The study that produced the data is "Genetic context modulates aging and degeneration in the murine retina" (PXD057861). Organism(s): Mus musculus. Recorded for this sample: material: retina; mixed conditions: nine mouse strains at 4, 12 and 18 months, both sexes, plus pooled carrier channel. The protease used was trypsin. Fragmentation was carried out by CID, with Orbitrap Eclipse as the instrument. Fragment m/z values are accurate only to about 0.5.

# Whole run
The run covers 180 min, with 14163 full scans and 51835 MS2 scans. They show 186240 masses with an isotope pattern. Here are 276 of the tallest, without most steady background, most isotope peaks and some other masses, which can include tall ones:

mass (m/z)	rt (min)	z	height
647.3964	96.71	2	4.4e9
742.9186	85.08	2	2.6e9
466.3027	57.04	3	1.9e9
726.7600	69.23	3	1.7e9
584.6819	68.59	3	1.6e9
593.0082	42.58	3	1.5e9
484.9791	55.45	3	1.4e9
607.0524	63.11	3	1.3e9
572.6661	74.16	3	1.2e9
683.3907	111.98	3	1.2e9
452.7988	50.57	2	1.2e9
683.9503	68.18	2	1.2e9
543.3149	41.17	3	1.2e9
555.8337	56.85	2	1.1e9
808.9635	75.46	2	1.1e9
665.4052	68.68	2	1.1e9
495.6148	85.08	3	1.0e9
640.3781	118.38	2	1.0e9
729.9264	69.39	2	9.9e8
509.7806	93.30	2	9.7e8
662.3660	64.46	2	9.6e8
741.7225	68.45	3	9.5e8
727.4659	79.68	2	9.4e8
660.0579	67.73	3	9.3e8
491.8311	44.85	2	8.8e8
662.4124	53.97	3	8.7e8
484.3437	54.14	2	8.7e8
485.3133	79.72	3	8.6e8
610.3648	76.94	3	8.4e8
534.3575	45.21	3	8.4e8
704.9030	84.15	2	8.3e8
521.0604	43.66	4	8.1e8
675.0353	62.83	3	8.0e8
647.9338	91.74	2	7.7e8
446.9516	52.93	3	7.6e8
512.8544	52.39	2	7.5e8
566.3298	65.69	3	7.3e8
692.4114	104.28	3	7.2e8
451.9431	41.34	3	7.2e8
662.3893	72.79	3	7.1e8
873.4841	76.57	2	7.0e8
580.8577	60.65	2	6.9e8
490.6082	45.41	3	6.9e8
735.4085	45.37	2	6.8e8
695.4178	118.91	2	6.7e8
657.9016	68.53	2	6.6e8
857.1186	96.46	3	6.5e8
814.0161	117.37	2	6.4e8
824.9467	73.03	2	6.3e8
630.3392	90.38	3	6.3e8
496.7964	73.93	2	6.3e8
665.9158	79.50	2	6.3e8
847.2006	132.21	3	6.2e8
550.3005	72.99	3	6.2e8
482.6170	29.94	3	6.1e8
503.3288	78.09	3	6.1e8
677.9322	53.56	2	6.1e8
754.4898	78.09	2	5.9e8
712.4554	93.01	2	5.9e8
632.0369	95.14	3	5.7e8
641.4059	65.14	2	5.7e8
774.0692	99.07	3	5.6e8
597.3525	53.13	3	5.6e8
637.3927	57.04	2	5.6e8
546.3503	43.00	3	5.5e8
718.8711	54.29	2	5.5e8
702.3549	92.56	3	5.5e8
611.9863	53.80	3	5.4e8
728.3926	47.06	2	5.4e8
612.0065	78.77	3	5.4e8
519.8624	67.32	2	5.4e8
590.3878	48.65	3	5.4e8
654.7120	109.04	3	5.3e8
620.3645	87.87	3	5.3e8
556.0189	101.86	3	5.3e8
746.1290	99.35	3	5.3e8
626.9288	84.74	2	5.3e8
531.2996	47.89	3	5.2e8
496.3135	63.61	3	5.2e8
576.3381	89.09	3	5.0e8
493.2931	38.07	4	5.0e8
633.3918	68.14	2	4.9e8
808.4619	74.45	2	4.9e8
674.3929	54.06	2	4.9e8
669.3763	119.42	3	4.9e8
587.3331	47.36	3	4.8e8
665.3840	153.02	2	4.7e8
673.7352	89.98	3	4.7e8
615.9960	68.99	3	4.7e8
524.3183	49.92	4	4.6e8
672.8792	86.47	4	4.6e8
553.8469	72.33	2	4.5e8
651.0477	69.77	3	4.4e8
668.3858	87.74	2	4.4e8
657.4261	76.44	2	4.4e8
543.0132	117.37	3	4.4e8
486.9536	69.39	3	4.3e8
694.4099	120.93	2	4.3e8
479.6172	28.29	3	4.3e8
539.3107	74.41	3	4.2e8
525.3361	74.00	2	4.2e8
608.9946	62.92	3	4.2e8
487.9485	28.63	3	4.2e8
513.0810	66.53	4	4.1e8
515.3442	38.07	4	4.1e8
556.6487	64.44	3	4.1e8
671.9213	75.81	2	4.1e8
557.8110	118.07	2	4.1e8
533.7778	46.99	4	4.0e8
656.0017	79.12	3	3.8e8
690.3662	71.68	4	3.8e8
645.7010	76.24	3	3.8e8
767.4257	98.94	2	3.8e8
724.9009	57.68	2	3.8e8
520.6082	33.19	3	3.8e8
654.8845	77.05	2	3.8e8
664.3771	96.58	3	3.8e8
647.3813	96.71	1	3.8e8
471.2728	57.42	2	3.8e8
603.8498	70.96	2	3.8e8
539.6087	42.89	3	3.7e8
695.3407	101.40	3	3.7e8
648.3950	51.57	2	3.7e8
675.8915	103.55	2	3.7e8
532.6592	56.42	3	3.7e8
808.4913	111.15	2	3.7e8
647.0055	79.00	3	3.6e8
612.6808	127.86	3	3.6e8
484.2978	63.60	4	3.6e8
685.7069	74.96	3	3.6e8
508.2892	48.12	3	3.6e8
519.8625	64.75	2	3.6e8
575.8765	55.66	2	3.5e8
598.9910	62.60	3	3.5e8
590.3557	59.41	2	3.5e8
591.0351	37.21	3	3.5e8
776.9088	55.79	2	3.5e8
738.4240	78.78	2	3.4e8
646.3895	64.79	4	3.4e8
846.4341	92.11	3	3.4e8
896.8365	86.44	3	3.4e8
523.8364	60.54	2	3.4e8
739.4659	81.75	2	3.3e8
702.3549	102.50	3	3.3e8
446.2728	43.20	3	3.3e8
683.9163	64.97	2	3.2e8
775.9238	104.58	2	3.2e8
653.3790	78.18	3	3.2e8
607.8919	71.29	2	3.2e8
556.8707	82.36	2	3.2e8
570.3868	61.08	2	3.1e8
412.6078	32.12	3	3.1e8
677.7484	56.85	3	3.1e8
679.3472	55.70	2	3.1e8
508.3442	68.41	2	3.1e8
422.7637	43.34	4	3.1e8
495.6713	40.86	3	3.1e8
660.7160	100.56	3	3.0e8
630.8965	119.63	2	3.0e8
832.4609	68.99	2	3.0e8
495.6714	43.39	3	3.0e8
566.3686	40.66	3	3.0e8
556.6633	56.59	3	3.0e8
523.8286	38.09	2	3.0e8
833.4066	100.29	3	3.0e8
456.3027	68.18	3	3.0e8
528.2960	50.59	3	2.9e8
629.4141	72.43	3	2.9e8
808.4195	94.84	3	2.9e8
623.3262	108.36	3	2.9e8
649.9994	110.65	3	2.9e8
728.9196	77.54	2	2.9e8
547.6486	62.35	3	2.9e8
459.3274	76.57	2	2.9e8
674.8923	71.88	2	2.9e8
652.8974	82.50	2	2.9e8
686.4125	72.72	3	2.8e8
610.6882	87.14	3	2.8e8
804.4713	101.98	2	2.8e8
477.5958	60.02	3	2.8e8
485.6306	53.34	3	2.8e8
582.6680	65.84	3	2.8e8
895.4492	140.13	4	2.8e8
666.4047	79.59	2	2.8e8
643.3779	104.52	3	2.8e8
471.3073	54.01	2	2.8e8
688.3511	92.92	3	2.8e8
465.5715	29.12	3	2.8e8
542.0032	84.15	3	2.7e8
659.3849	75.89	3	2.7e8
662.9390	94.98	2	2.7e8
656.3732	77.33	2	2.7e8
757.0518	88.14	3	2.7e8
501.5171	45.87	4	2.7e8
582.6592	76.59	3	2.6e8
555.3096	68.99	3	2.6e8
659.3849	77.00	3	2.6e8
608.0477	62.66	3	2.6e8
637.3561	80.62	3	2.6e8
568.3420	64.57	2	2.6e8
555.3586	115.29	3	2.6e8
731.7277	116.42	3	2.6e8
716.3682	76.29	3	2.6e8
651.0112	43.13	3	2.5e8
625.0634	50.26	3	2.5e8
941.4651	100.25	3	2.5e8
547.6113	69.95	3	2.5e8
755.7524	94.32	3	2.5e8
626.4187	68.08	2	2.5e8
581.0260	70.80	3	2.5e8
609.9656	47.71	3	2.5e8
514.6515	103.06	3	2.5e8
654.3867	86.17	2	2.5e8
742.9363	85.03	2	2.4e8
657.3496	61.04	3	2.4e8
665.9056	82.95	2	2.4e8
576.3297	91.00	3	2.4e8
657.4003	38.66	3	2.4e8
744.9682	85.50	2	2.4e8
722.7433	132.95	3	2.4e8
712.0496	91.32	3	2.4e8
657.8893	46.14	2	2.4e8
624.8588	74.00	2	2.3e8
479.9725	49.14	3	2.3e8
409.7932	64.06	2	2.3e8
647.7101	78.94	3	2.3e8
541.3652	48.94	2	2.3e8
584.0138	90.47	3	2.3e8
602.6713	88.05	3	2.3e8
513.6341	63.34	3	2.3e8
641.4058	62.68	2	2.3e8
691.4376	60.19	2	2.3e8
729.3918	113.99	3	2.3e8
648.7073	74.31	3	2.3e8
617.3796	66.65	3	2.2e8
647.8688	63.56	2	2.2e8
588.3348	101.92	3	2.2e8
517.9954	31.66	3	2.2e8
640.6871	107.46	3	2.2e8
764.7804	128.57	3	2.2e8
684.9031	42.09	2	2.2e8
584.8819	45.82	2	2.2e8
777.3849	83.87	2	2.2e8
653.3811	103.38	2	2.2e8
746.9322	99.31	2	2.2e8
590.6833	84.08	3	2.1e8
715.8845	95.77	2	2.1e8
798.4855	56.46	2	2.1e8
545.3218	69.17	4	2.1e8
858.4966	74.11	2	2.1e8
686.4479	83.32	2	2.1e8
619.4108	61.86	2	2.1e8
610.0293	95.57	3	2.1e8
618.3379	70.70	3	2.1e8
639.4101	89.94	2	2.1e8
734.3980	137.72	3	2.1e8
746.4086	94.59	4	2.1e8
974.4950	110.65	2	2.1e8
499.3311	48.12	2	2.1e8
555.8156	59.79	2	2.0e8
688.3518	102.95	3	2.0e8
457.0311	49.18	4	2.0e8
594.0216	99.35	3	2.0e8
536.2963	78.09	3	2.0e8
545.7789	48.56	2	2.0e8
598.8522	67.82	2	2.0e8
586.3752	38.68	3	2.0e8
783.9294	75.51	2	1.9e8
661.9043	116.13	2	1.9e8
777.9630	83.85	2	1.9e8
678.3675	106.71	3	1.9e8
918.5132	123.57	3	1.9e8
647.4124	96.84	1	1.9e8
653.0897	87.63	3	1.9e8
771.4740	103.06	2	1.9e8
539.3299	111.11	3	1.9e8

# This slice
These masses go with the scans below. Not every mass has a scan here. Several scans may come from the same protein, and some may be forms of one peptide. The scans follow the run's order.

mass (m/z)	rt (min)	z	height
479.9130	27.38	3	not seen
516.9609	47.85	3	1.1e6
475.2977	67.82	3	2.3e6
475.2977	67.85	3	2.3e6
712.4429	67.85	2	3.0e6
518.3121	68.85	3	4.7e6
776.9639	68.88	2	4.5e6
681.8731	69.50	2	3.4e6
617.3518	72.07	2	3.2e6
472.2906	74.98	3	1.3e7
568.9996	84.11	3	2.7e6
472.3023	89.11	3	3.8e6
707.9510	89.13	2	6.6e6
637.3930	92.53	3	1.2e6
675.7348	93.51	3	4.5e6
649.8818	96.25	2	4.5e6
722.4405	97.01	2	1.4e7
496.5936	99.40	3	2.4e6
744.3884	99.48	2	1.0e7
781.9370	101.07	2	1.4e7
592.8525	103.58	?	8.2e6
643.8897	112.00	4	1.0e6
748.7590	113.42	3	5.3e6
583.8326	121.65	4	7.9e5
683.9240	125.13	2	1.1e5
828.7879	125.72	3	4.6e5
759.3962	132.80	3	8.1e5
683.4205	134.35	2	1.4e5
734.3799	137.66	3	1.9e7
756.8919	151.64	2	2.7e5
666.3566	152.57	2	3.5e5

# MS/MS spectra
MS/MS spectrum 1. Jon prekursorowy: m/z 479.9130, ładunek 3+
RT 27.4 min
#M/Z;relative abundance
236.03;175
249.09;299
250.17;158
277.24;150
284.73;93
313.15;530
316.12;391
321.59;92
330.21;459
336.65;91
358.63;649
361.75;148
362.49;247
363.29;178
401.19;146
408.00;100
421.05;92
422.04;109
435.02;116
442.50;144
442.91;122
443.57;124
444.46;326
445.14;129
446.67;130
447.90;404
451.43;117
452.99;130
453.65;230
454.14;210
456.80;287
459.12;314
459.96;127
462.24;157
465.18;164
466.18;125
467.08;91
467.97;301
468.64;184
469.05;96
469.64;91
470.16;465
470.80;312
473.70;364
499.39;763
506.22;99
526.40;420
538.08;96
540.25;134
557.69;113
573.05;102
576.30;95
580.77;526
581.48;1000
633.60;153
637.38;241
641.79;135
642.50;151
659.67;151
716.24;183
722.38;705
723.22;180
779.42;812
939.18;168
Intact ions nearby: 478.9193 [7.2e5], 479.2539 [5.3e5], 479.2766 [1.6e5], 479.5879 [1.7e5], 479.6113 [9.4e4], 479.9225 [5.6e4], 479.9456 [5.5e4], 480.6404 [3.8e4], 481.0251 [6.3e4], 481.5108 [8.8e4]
Potential peptides:
1. [TMTpro]-GHC[Carbamidomethyl]GPVYSTR - 99%
Fragment ions:
- y4, 526.40
- y5++, 313.15
- y6, 722.38
- y6++, 361.75
- y7, 779.42
- y8++, 470.16
- b2, 499.39
- b3++, 330.21
- b4, 716.24
- b4++, 358.63
- b6++, 456.80
- b6-H2O++, 447.90
- y6 13C, 723.22

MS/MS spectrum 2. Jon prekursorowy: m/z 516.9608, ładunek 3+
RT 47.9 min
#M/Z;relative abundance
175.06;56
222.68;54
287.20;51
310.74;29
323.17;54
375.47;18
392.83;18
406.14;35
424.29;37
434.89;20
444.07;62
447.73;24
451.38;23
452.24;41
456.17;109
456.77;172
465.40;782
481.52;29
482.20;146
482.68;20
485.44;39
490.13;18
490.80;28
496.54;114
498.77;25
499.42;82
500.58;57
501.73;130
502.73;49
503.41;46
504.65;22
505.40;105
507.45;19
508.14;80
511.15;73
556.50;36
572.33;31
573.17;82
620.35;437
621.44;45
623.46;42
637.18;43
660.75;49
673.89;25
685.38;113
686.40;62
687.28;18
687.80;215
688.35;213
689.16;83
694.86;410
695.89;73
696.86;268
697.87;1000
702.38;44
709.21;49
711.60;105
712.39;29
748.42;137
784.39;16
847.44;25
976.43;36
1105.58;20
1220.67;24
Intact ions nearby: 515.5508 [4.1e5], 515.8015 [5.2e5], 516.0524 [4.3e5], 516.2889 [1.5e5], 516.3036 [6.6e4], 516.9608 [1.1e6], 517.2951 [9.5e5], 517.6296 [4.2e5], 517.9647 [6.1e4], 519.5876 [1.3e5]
Potential peptides:
1. [TMTpro]-TVDQVEELRR - 99%
Fragment ions:
- y1, 175.06
- y3++, 222.68
- y4, 573.17
- y4++, 287.20
- y5, 702.38
- y7++, 465.40
- y9++, 572.33
- b1, 406.14
- b2, 505.40
- b3, 620.35
- b4, 748.42
- b5, 847.44
- b5++, 424.29
- b6, 976.43
- b7, 1105.58
- b9++, 687.80
- y5-NH3, 685.38
- y7-H2O++, 456.17
- p-H2O+++, 511.15
- b3 13C, 621.44
- y5-NH3 13C, 686.40

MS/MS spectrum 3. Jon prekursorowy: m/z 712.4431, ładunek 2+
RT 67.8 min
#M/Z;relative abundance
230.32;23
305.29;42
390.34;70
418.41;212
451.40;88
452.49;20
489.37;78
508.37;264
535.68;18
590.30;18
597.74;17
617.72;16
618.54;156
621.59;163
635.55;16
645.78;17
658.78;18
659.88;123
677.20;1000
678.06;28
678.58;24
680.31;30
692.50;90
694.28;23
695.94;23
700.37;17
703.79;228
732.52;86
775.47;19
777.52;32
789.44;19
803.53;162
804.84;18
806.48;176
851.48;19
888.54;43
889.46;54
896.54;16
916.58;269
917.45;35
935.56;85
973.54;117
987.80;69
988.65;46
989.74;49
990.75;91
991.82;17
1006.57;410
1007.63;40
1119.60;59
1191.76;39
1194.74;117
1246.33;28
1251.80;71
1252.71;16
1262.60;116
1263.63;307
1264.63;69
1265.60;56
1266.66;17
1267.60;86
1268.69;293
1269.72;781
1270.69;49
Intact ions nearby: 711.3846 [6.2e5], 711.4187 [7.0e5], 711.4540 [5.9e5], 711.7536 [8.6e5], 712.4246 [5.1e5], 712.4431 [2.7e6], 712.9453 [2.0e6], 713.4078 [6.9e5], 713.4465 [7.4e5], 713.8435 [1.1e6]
Potential peptides:
1. [TMTpro]-IAENALGK[TMTpro] - 99%
Fragment ions:
- y1, 451.40
- y2, 508.37
- y3, 621.59
- y4, 692.50
- y5, 806.48
- y6, 935.56
- y7, 1006.57
- b1, 418.41
- b2, 489.37
- b3, 618.54
- b4, 732.52
- b5, 803.53
- b6, 916.58
- b7, 973.54
- y7-NH3, 989.74
- a1, 390.34
- a6, 888.54
- p-H2O++, 703.79
- y1 13C, 452.49
- b6 13C, 917.45
- y7 13C, 1007.63

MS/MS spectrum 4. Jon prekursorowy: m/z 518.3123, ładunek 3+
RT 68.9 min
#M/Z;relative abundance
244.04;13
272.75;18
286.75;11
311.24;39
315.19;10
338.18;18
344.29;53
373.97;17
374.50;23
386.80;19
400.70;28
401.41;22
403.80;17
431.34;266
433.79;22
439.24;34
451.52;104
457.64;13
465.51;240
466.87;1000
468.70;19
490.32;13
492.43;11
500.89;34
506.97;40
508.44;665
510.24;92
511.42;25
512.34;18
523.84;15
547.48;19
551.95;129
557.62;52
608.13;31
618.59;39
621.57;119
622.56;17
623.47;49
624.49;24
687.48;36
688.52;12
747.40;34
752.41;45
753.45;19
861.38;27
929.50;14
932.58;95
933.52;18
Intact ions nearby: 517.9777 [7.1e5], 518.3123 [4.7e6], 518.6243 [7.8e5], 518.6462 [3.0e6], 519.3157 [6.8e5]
Against scan 3, this peptide measures about 129.04 Da heavier. Shared peaks include scan 3's y1, y2 and y3. Moved by the same mass: scan 3's b2 to 618.59 (b3 here), b3 to 747.40 (b4 here), b4 to 861.38 (b5 here), b5 to 932.58 (b6 here).
Potential peptides:
1. [TMTpro]-EIAENALGK[TMTpro] - 99%
Fragment ions:
- y1, 451.52
- y2, 508.44
- y3, 621.57
- y3++, 311.24
- b3, 618.59
- b4, 747.40
- b4++, 374.50
- b5, 861.38
- b5++, 431.34
- b6, 932.58
- b6++, 466.87
- y3 13C, 622.56
- b6 13C, 933.52

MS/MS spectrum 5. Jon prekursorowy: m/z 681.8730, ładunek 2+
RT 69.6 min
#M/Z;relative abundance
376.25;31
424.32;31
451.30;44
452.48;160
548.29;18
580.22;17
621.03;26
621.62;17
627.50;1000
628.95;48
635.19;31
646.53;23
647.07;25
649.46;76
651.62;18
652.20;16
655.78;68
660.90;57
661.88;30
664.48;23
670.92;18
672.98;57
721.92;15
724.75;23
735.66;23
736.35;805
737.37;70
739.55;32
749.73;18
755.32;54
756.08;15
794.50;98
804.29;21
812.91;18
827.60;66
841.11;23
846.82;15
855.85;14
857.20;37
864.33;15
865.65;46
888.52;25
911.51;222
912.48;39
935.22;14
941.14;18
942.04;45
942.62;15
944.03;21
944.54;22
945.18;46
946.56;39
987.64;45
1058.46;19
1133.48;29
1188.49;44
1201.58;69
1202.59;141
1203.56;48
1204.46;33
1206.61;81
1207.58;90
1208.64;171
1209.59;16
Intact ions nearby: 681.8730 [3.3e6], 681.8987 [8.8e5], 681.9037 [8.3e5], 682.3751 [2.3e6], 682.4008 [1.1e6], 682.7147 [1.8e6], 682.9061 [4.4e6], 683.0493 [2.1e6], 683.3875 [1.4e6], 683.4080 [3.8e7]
Potential peptides:
1. [TMTpro]-AMNDPLLER - 90%
Fragment ions:
- y5, 627.50
- y8, 987.64
- b1, 376.25
- b4, 736.35
- b6, 946.56
- p-H2O++, 672.98
- b4 13C, 737.37

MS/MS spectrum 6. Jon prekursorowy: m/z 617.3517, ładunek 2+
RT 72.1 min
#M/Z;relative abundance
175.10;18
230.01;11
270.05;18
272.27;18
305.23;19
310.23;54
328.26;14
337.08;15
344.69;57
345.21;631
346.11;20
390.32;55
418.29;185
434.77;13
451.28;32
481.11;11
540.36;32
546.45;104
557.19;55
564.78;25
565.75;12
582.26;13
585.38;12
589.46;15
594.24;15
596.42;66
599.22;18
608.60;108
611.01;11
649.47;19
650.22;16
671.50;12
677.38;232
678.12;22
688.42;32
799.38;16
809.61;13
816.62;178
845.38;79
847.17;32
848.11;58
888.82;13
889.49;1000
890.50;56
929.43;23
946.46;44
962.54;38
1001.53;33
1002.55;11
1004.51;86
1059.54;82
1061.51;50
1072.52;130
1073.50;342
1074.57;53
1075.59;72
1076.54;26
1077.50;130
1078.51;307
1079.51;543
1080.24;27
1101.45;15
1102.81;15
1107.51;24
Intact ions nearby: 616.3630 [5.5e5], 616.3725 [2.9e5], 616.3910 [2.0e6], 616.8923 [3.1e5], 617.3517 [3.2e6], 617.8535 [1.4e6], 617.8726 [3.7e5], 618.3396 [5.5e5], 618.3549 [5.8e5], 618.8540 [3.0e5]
Potential peptides:
1. [TMTpro]-IQMPDGIR - 99%
Fragment ions:
- y1, 175.10
- y3, 345.21
- y5, 557.19
- y6, 688.42
- y6++, 344.69
- b1, 418.29
- b2, 546.45
- b3, 677.38
- b5, 889.49
- b6, 946.46
- b7, 1059.54
- y5-NH3, 540.36
- b6-NH3, 929.43
- a1, 390.32
- p-H2O++, 608.60
- b5 13C, 890.50

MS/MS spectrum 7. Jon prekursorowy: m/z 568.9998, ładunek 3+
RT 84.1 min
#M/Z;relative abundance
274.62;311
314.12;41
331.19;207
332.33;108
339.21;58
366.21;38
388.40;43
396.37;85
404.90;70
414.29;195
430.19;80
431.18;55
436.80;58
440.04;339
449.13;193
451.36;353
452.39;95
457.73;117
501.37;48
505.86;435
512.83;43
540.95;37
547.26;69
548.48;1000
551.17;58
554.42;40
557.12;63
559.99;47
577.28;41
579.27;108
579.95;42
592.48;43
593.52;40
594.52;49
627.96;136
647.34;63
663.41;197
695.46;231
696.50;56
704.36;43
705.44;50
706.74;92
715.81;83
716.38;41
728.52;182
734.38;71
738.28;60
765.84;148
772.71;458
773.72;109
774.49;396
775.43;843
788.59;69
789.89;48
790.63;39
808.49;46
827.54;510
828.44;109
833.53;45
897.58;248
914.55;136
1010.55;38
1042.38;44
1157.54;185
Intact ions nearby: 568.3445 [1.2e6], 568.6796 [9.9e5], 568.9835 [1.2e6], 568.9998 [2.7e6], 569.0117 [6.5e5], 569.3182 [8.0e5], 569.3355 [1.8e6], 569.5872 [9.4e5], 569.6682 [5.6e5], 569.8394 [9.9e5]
Potential peptides:
1. [TMTpro]-FIYVSQDPK[TMTpro] - 99%
Fragment ions:
- y1, 451.36
- y2, 548.48
- y3, 663.41
- y4++, 396.37
- y5++, 440.04
- b3, 728.52
- b4, 827.54
- b4++, 414.29
- b5, 914.55
- b5++, 457.73
- b7, 1157.54
- b7++, 579.27
- y4-NH3, 774.49
- b6-H2O++, 512.83
- b4 13C, 828.44

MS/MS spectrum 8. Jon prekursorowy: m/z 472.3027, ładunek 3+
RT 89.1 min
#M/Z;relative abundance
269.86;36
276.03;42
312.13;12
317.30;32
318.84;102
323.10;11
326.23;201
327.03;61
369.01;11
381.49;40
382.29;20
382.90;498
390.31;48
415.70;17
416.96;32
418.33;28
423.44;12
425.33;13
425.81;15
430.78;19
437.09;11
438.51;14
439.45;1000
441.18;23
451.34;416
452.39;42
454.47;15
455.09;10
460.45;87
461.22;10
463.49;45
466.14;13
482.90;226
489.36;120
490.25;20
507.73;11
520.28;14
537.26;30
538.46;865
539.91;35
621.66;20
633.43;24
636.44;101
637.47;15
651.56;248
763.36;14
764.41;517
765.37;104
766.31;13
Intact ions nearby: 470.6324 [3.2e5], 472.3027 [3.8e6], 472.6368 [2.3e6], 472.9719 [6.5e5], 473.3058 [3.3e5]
Potential peptides:
1. [TMTpro]-LAFQISK[TMTpro] - 98%
Fragment ions:
- y1, 451.34
- y2, 538.46
- y2++, 269.86
- y3, 651.56
- y3++, 326.23
- b1, 418.33
- b2, 489.36
- b3, 636.44
- b3++, 318.84
- b4, 764.41
- b4++, 382.90
- b5++, 439.45
- b6++, 482.90
- y3-H2O, 633.43
- y1 13C, 452.39
- b2 13C, 490.25
- b3 13C, 637.47
- b4 13C, 765.37

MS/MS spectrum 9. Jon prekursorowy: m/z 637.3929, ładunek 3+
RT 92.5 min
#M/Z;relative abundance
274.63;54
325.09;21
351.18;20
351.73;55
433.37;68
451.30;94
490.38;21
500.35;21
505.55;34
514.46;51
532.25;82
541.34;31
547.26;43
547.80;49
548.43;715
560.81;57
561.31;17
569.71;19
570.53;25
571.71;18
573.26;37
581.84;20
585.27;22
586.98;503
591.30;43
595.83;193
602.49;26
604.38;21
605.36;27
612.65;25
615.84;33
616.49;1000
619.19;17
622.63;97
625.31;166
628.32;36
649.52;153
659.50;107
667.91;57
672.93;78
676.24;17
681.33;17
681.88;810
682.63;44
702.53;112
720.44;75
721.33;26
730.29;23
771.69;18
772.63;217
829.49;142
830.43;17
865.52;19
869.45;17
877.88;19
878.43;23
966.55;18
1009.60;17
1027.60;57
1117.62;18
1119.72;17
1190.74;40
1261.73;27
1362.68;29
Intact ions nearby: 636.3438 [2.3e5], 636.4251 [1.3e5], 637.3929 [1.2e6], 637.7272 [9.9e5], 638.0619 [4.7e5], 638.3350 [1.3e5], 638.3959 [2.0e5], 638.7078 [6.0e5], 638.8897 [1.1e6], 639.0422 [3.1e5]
Potential peptides:
1. [TMTpro]-QLLLGPTYATPK[TMTpro] - 99%
Fragment ions:
- y1, 451.30
- y2, 548.43
- y3, 649.52
- y4, 720.44
- y7++, 541.34
- b3, 659.50
- b4, 772.63
- b5, 829.49
- b7, 1027.60
- b7++, 514.46
- b8, 1190.74
- b8++, 595.83
- b9, 1261.73
- b10, 1362.68
- b10++, 681.88
- y4-H2O, 702.53
- y7-H2O++, 532.25
- b7-H2O++, 505.55
- b8-H2O++, 586.98
- b9-H2O++, 622.63
- b10-H2O++, 672.93
- y4 13C, 721.33
- b5 13C, 830.43

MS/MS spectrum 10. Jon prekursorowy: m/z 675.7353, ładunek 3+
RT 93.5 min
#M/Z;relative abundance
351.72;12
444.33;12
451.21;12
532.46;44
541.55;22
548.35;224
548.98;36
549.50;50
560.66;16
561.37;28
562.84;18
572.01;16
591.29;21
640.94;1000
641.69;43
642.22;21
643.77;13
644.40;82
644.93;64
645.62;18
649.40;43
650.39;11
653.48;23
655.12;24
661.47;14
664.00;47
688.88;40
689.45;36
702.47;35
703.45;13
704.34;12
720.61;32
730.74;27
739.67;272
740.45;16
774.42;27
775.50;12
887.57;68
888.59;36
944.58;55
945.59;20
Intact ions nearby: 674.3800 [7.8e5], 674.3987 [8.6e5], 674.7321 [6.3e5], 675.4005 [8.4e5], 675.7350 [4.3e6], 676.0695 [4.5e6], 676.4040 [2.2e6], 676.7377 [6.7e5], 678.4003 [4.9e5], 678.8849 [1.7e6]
Compared with scan 9, this peptide measures about 115.03 Da heavier. Shared peaks include scan 9's y3, y4 and y7++. Moved by the same mass, divided by the ion's charge: scan 9's b3 to 774.42 (b4 here), b4 to 887.57 (b5 here), b5 to 944.58 (b6 here), b8++ to 653.48 (b9++ here).
Potential peptides:
1. [TMTpro]-DQLLLGPTYATPK[TMTpro] - 99%
Fragment ions:
- y3, 649.40
- y4, 720.61
- y7++, 541.55
- b4, 774.42
- b5, 887.57
- b6, 944.58
- b9++, 653.48
- b10++, 688.88
- y4-H2O, 702.47
- y2 or b2, 548.35
- b3-NH3 or b9-H2O++, 644.40
- y11++ or b11++, 739.67
- y3 13C, 650.39
- y4-H2O 13C, 703.45
- b4 13C, 775.50
- b5 13C, 888.59
- b6 13C, 945.59

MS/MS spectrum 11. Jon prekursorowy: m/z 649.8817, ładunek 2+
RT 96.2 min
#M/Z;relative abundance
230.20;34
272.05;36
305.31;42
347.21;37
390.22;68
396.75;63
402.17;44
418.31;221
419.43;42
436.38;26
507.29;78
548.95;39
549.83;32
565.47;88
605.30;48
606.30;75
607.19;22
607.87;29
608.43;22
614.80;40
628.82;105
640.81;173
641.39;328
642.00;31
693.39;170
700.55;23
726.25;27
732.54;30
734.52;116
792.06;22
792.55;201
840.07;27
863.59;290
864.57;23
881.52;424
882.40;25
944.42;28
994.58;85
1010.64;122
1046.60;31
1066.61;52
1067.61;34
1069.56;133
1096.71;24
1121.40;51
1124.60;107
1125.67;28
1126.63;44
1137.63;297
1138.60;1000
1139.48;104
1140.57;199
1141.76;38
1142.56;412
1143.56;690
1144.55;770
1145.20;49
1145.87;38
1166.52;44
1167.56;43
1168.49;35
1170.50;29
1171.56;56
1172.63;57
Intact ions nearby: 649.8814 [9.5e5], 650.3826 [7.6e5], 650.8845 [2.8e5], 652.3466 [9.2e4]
Potential peptides:
1. [TMTpro]-LFQVAFNR - 99%
Fragment ions:
- y3, 436.38
- y4, 507.29
- y5, 606.30
- y6, 734.52
- y7, 881.52
- b1, 418.31
- b2, 565.47
- b3, 693.39
- b4, 792.55
- b5, 863.59
- b6, 1010.64
- b7, 1124.60
- a7, 1096.71
- p-H2O++, 640.81
- b1 13C, 419.43
- y5 13C, 607.19
- b5 13C, 864.57
- y7 13C, 882.40
- b7 13C, 1125.67

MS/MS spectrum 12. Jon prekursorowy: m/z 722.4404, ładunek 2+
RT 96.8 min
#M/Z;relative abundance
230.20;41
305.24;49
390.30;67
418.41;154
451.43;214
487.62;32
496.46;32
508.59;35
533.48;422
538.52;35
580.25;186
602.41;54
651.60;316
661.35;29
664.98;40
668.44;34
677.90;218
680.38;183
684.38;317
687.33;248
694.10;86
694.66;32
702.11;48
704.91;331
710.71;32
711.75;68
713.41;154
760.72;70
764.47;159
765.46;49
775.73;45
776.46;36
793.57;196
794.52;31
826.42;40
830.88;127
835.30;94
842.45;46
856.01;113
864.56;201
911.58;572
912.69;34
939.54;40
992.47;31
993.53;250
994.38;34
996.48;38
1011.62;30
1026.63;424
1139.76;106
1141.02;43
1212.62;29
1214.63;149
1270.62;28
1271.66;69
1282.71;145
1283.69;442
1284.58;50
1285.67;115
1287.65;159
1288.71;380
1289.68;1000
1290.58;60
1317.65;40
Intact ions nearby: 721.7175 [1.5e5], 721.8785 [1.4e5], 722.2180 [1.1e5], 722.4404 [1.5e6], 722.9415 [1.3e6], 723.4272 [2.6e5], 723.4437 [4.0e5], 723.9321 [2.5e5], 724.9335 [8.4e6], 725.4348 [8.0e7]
Potential peptides:
1. [TMTpro]-IDFLAEK[TMTpro] - 99%
Fragment ions:
- y1, 451.43
- y2, 580.25
- y3, 651.60
- y4, 764.47
- y5, 911.58
- y6, 1026.63
- b1, 418.41
- b2, 533.48
- b3, 680.38
- b4, 793.57
- b5, 864.56
- b6, 993.53
- a1, 390.30
- p-H2O++, 713.41
- y4 13C, 765.46
- b4 13C, 794.52
- y5 13C, 912.69
- b6 13C, 994.38

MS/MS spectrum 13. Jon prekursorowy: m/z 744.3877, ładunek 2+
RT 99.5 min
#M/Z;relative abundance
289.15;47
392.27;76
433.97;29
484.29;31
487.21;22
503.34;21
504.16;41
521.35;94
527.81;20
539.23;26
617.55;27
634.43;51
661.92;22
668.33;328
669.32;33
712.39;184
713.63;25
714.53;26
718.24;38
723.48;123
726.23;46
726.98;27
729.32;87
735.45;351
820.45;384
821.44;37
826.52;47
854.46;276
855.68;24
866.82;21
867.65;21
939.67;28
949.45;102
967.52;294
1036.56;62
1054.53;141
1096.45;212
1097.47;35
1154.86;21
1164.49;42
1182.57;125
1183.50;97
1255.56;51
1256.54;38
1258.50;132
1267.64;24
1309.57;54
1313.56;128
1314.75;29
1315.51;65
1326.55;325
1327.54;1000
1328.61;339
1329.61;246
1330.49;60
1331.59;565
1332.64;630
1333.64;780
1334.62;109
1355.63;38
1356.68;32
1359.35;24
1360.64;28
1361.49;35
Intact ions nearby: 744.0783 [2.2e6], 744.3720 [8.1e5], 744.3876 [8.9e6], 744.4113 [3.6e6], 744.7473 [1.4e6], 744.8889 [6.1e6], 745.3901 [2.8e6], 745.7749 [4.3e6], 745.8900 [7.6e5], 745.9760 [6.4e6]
Potential peptides:
1. [TMTpro]-SFEWLSQMR - 99%
Fragment ions:
- y5, 634.43
- y6, 820.45
- y7, 949.45
- y8, 1096.45
- b1, 392.27
- b2, 539.23
- b3, 668.33
- b4, 854.46
- b5, 967.52
- b6, 1054.53
- b7, 1182.57
- b8, 1313.56
- y2-NH3, 289.15
- y4-H2O, 503.34
- y4-NH3, 504.16
- b6-H2O, 1036.56
- a4, 826.52
- b2-H2O or y4, 521.35
- p-H2O++, 735.45
- b3 13C, 669.32
- y6 13C, 821.44
- y8 13C, 1097.47
- b7 13C, 1183.50
- b8 13C, 1314.75

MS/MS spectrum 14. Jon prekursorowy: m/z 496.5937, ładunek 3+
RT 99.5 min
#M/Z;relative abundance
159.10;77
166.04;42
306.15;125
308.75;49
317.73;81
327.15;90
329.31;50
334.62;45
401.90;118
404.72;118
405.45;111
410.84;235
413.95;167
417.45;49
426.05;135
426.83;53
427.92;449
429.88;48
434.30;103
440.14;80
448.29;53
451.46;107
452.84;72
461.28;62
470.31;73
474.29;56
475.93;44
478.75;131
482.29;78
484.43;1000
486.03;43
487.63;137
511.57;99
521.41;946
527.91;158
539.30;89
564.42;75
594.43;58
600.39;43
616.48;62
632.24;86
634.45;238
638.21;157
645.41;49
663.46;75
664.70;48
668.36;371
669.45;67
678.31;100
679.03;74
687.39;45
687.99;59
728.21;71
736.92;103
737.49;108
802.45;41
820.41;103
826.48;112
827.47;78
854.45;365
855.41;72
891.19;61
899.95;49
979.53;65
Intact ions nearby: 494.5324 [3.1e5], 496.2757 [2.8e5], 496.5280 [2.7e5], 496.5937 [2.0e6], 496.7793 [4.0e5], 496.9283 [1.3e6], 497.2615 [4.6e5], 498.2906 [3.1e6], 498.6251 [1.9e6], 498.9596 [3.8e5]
The same neutral mass as scan 13, at another charge and at about the same time. The peaks in common include that scan's b2, b3, b4, y5 and y6.
Potential peptides:
1. [TMTpro]-SFEWLSQMR - 99%
Fragment ions:
- y2, 306.15
- y3, 434.30
- y5, 634.45
- y5++, 317.73
- y6, 820.41
- y6++, 410.84
- b2, 539.30
- b3, 668.36
- b4, 854.45
- b4++, 427.92
- b5++, 484.43
- b6++, 527.91
- y6-H2O, 802.45
- y6-H2O++, 401.90
- y4 or b2-H2O, 521.41
- imm W, 159.10
- b3 13C, 669.45
- b4 13C, 855.41

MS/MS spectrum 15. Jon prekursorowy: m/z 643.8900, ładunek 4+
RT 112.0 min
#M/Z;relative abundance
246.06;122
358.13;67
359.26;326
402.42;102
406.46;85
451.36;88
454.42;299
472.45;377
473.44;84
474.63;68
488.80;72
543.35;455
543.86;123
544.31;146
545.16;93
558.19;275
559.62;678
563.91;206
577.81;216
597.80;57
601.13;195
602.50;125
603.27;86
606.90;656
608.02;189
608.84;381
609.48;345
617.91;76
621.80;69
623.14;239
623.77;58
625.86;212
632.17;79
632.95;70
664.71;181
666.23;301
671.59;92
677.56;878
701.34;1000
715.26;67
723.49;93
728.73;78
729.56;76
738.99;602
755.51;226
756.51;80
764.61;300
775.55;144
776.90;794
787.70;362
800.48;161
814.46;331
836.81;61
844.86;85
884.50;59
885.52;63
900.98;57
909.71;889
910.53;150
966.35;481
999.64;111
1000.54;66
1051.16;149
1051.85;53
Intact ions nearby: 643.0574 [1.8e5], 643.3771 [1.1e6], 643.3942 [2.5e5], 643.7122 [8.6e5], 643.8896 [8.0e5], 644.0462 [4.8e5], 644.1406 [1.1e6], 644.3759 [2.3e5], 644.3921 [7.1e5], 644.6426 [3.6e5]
Potential peptides:
1. [TMTpro]-GK[TMTpro]LPIVNDQDELVAIIAR - 90%
2. [TMTpro]-GK[TMTpro]LPIVNENDELVAIIAR - 5%
The fragments do not clearly separate these candidates.
Fragment ions, taking the likeliest candidate:
- y2, 246.06
- y3, 359.26
- y4, 472.45
- y5, 543.35
- y7, 755.51
- y8, 884.50
- y9, 999.64
- y11++, 621.80
- y13++, 728.73
- b5++, 559.62
- b6++, 608.84
- b7++, 666.23
- b8++, 723.49
- b9++, 787.70
- b10++, 844.86
- b11++, 909.71
- b12++, 966.35
- b14++, 1051.16
- b3++ or y4-H2O, 454.42
- y4 13C, 473.44
- y7 13C, 756.51
- y9 13C, 1000.54

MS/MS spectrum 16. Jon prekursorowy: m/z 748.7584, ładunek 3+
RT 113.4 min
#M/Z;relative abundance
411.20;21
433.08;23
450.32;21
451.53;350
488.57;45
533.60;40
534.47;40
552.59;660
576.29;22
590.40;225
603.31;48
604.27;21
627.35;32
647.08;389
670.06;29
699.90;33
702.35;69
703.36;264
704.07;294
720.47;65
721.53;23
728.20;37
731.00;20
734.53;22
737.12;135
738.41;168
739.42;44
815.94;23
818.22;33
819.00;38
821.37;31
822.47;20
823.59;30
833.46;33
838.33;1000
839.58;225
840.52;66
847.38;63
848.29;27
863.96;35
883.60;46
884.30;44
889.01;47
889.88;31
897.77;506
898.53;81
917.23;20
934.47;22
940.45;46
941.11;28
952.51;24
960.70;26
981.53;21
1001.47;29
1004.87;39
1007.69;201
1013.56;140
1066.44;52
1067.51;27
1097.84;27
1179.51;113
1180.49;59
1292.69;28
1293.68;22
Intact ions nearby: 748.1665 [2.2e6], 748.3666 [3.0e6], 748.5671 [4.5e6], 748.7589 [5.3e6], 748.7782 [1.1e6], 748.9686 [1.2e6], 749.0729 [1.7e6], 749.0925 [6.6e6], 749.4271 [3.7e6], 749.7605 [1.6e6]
Potential peptides:
1. [TMTpro]-QTSLDC[Carbamidomethyl]GILITWTK[TMTpro] - 99%
Fragment ions:
- y1, 451.53
- y2, 552.59
- y3, 738.41
- y5, 952.51
- b4, 734.53
- b7, 1066.44
- b8, 1179.51
- b9, 1292.69
- b9++, 647.08
- b10++, 703.36
- b13++, 897.77
- y3-H2O, 720.47
- b3-H2O, 603.31
- b12-H2O++, 838.33
- y3 13C, 739.42
- b7 13C, 1067.51
- b8 13C, 1180.49
- b9 13C, 1293.68

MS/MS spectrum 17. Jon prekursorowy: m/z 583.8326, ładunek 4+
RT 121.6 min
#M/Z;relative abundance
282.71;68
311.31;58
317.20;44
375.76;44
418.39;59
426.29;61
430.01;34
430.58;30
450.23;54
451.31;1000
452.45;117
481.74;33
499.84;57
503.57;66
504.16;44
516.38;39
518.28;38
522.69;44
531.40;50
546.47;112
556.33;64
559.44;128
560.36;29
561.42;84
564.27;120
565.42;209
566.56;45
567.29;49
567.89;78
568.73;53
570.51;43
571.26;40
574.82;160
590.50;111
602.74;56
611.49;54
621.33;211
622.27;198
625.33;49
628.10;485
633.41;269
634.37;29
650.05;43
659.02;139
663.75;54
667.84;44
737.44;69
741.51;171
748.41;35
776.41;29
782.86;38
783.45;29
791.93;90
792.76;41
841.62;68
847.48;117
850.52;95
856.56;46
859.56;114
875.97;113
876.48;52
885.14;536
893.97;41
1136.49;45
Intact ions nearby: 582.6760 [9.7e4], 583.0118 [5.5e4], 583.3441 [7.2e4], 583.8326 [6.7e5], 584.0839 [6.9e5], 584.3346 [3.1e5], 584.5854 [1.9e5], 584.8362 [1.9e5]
Potential peptides:
1. [TMTpro]-LQSPEFQSLFTEGLK[TMTpro] - 99%
Fragment ions:
- y1, 451.31
- y2, 564.27
- y3, 621.33
- y7++, 556.33
- y10++, 737.44
- y12++, 850.52
- y13++, 893.97
- b1, 418.39
- b3, 633.41
- b5, 859.56
- b7++, 567.89
- b8++, 611.49
- b9++, 667.84
- b10++, 741.51
- b11++, 791.93
- b12++, 856.56
- b13++, 885.14
- b9-H2O++, 659.02
- b12-H2O++, 847.48
- b13-H2O++, 875.97
- a2, 518.28
- b2 or y2-H2O, 546.47
- y1 13C, 452.45
- b3 13C, 634.37

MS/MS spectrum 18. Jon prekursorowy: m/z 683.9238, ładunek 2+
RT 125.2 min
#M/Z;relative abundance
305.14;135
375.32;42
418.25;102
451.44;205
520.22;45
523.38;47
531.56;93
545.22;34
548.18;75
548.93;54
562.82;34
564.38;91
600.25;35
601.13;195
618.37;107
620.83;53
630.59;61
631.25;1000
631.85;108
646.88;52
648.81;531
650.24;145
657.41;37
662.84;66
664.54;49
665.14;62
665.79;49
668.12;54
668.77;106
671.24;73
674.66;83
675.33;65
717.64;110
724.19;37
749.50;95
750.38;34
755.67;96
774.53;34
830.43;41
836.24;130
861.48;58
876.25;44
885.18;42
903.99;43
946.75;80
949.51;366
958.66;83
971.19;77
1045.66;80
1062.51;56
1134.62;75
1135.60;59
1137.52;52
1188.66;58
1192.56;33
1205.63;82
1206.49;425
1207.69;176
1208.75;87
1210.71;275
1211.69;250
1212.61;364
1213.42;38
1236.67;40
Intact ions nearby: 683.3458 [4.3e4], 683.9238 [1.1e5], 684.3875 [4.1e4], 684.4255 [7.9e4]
Potential peptides:
1. [TMTpro]-ILSVLQSFR - 99%
Fragment ions:
- y5, 650.24
- y6, 749.50
- y6++, 375.32
- y7, 836.24
- y8, 949.51
- b1, 418.25
- b2, 531.56
- b3, 618.37
- b4, 717.64
- b5, 830.43
- b6, 958.66
- b7, 1045.66
- b8, 1192.56
- y2-NH3, 305.14
- y4-NH3, 520.22
- b3-H2O, 600.25
- p-H2O++, 674.66
- y6 13C, 750.38

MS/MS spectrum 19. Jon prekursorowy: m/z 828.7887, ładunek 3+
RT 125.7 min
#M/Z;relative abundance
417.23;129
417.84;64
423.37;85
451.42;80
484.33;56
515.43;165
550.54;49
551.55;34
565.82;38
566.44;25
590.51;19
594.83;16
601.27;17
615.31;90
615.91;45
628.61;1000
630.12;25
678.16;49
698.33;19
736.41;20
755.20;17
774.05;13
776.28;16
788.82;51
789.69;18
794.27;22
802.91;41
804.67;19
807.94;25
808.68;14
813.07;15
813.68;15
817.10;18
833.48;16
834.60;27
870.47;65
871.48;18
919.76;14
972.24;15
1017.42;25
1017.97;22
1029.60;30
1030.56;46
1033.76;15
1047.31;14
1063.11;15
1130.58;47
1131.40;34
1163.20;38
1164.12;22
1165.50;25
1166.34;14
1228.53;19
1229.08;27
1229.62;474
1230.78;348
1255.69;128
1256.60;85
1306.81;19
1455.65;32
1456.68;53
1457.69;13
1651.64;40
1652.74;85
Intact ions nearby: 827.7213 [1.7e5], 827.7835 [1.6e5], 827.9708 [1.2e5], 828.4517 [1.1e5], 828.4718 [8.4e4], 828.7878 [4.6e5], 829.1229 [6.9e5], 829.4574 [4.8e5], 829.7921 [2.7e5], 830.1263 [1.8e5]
Potential peptides:
1. [TMTpro]-WTYDPYVPEPVPWVK[TMTpro] - 99%
Fragment ions:
- y1, 451.42
- y2, 550.54
- y3, 736.41
- y4++, 417.23
- y6, 1029.60
- y6++, 515.43
- y8, 1255.69
- y8++, 628.61
- y9++, 678.16
- y11++, 807.94
- b4, 870.47
- b6, 1130.58
- b7, 1229.62
- b7++, 615.31
- b9, 1455.65
- b4 13C, 871.48
- b6 13C, 1131.40
- b7 13C, 1230.78
- y8 13C, 1256.60

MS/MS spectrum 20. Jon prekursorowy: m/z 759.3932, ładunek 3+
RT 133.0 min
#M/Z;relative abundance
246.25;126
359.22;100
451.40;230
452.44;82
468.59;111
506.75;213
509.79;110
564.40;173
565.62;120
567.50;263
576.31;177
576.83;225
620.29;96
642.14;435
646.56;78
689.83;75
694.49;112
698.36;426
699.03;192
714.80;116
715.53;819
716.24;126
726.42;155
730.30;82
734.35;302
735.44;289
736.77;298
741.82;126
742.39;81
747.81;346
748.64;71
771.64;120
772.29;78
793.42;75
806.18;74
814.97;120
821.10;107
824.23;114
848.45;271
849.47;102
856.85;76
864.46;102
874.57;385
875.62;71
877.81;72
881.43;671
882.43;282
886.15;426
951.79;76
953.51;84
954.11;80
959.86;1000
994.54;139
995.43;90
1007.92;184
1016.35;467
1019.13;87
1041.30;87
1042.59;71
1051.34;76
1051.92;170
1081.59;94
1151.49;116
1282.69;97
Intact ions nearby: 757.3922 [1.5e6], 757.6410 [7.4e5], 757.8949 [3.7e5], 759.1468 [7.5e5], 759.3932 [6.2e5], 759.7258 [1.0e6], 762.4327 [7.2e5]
Potential peptides:
1. [TMTpro]-SEDVLSTDMIFNNFLAR - 99%
Fragment ions:
- y2, 246.25
- y3, 359.22
- y5, 620.29
- y6, 734.35
- y7, 881.43
- y8, 994.54
- y12++, 714.80
- y14++, 821.10
- b5, 848.45
- b8, 1151.49
- b8++, 576.31
- b9, 1282.69
- b9++, 642.14
- b10++, 698.36
- b13++, 886.15
- b14++, 959.86
- b15++, 1016.35
- y7-NH3, 864.46
- b8-H2O++, 567.50
- b16-H2O++, 1042.59
- b5 13C, 849.47
- y7 13C, 882.43
- y8 13C, 995.43

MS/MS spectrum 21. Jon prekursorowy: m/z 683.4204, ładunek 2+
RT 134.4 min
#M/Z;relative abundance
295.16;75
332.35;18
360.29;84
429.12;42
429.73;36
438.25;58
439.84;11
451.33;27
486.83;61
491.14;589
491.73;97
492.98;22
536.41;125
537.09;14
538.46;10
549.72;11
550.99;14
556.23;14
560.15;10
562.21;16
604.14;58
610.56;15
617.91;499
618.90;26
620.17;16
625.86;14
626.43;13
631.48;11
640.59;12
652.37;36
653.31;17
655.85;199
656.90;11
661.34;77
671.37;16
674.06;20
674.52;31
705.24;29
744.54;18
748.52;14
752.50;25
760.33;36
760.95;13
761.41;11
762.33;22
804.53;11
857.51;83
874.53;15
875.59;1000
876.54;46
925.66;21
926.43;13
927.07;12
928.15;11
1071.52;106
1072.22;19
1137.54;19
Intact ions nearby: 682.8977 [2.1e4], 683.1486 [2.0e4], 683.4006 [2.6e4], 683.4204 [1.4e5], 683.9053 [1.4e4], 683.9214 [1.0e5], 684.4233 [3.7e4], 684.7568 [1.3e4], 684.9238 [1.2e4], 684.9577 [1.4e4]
Potential peptides:
1. [TMTpro]-ASVVTLPVYL - 99%
Fragment ions:
- y2, 295.16
- y4, 491.14
- y5, 604.14
- y6, 705.24
- b4, 661.34
- b5, 762.33
- b6, 875.59
- b8, 1071.52
- b6-H2O, 857.51
- p-H2O++, 674.52
- b6 13C, 876.54

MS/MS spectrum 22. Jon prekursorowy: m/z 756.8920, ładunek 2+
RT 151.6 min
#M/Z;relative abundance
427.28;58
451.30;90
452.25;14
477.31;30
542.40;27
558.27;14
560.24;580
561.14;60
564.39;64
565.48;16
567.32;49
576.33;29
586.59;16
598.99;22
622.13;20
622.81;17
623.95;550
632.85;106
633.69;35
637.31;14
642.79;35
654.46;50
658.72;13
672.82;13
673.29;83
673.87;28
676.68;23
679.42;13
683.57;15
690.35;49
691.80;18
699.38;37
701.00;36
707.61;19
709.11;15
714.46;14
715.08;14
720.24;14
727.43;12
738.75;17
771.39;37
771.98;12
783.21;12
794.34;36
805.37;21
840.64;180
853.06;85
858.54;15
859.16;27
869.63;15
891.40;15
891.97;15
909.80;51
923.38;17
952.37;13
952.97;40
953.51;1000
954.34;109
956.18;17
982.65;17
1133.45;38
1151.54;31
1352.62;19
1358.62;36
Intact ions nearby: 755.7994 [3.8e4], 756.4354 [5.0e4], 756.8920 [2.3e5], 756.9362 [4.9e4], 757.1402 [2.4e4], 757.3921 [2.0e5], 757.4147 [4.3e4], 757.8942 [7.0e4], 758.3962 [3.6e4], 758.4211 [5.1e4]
Potential peptides:
1. [TMTpro]-MAFWLPTIDD - 80%
2. something else - 20%
Fragment ions:
- y5, 560.24
- y6, 673.29
- b3, 654.46
- b4, 840.64
- b5, 953.51
- b7, 1151.54
- y5 13C, 561.14
- b5 13C, 954.34

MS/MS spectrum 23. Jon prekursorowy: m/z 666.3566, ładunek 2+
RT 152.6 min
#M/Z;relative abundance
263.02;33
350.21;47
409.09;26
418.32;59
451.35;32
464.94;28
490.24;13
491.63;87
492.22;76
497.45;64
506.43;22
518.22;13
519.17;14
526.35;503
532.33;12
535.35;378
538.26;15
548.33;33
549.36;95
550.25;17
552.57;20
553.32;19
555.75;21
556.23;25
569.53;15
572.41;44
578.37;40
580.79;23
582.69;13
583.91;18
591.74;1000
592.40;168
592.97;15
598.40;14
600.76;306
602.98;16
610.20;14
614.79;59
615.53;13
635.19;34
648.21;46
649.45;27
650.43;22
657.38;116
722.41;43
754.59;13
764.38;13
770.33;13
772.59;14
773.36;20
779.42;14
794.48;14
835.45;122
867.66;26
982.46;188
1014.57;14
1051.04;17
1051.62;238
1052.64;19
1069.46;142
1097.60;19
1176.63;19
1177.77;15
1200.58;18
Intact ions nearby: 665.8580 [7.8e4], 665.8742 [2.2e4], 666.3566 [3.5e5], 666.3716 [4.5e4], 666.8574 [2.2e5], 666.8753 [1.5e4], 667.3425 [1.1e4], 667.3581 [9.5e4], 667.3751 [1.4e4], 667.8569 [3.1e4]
Potential peptides:
1. [TMTpro]-C[Carbamidomethyl]LGSLFSML - 99%
Fragment ions:
- y2, 263.02
- y3, 350.21
- b2, 578.37
- b3, 635.19
- b4, 722.41
- b5, 835.45
- b6, 982.46
- b7, 1069.46
- y5-H2O, 592.40
- b7-H2O, 1051.62
- p-H2O++, 657.38
- b7-H2O 13C, 1052.64

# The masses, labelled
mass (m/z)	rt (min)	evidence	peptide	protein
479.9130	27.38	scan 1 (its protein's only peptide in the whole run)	[TMTpro]-GHC[Carbamidomethyl]GPVYSTR	Taf5l (rests on one peptide)
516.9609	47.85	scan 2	[TMTpro]-TVDQVEELRR	Dync1h1
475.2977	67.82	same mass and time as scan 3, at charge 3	[TMTpro]-IAENALGK[TMTpro]	Hnrnph3
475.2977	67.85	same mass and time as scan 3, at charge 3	[TMTpro]-IAENALGK[TMTpro]	Hnrnph3
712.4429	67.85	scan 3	[TMTpro]-IAENALGK[TMTpro]	Hnrnph3
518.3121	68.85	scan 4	[TMTpro]-EIAENALGK[TMTpro]	Hnrnph3
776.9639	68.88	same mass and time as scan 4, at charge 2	[TMTpro]-EIAENALGK[TMTpro]	Hnrnph3
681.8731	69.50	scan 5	[TMTpro]-AMNDPLLER	Dhx15
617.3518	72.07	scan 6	[TMTpro]-IQMPDGIR	Dync1h1
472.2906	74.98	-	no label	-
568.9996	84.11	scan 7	[TMTpro]-FIYVSQDPK[TMTpro]	Hadhb
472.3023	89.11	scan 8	[TMTpro]-LAFQISK[TMTpro]	Ddx39b (or a close relative)
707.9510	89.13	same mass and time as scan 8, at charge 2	[TMTpro]-LAFQISK[TMTpro]	Ddx39b (or a close relative)
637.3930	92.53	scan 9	[TMTpro]-QLLLGPTYATPK[TMTpro]	Hadhb
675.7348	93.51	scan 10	[TMTpro]-DQLLLGPTYATPK[TMTpro]	Hadhb
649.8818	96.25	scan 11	[TMTpro]-LFQVAFNR	Dync1h1
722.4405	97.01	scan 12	[TMTpro]-IDFLAEK[TMTpro]	Impdh1
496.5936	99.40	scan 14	[TMTpro]-SFEWLSQMR	Dync1h1
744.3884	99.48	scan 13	[TMTpro]-SFEWLSQMR	Dync1h1
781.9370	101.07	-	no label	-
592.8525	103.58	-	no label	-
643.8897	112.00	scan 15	[TMTpro]-GK[TMTpro]LPIVNDQDELVAIIAR	Impdh1
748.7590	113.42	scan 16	[TMTpro]-QTSLDC[Carbamidomethyl]GILITWTK[TMTpro]	Hk1
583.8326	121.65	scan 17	[TMTpro]-LQSPEFQSLFTEGLK[TMTpro]	Trnt1
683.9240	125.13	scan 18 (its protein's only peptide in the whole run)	[TMTpro]-ILSVLQSFR	Kbtbd3 (rests on one peptide)
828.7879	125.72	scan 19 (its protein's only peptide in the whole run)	[TMTpro]-WTYDPYVPEPVPWVK[TMTpro]	Tsr1 (rests on one peptide)
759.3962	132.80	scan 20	[TMTpro]-SEDVLSTDMIFNNFLAR	Dync1h1
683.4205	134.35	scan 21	[TMTpro]-ASVVTLPVYL	Dync1h1
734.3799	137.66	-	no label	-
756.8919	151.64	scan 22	[TMTpro]-MAFWLPTIDD (uncertain)	Wdr82, if the peptide is right
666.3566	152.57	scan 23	[TMTpro]-C[Carbamidomethyl]LGSLFSML	Dync1h1

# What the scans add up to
- Scans 2, 6, 11, 13, 14, 20, 21 and 23: 7 peptides of Cytoplasmic dynein 1 heavy chain 1 (Dync1h1, Q9JHU4). These scans cover residues 1833-1841, 2363-2379, 2452-2460, 3209-3218, 3861-3868, 4292-4299 and 4600-4609 of its 4644 residues.
- Scans 3 and 4: 2 peptides of Heterogeneous nuclear ribonucleoprotein H3 (Hnrnph3, D3Z3N4). These scans cover residues 68-76 of its 346 residues.
- Scans 7, 9 and 10: 3 peptides of Trifunctional enzyme subunit beta, mitochondrial (Hadhb, Q99JY0). These scans cover residues 341-362 of its 475 residues.
- Scans 12 and 15: 2 peptides of Inosine-5'-monophosphate dehydrogenase 1 (Impdh1, P50096). These scans cover residues 163-169 and 207-224 of its 514 residues.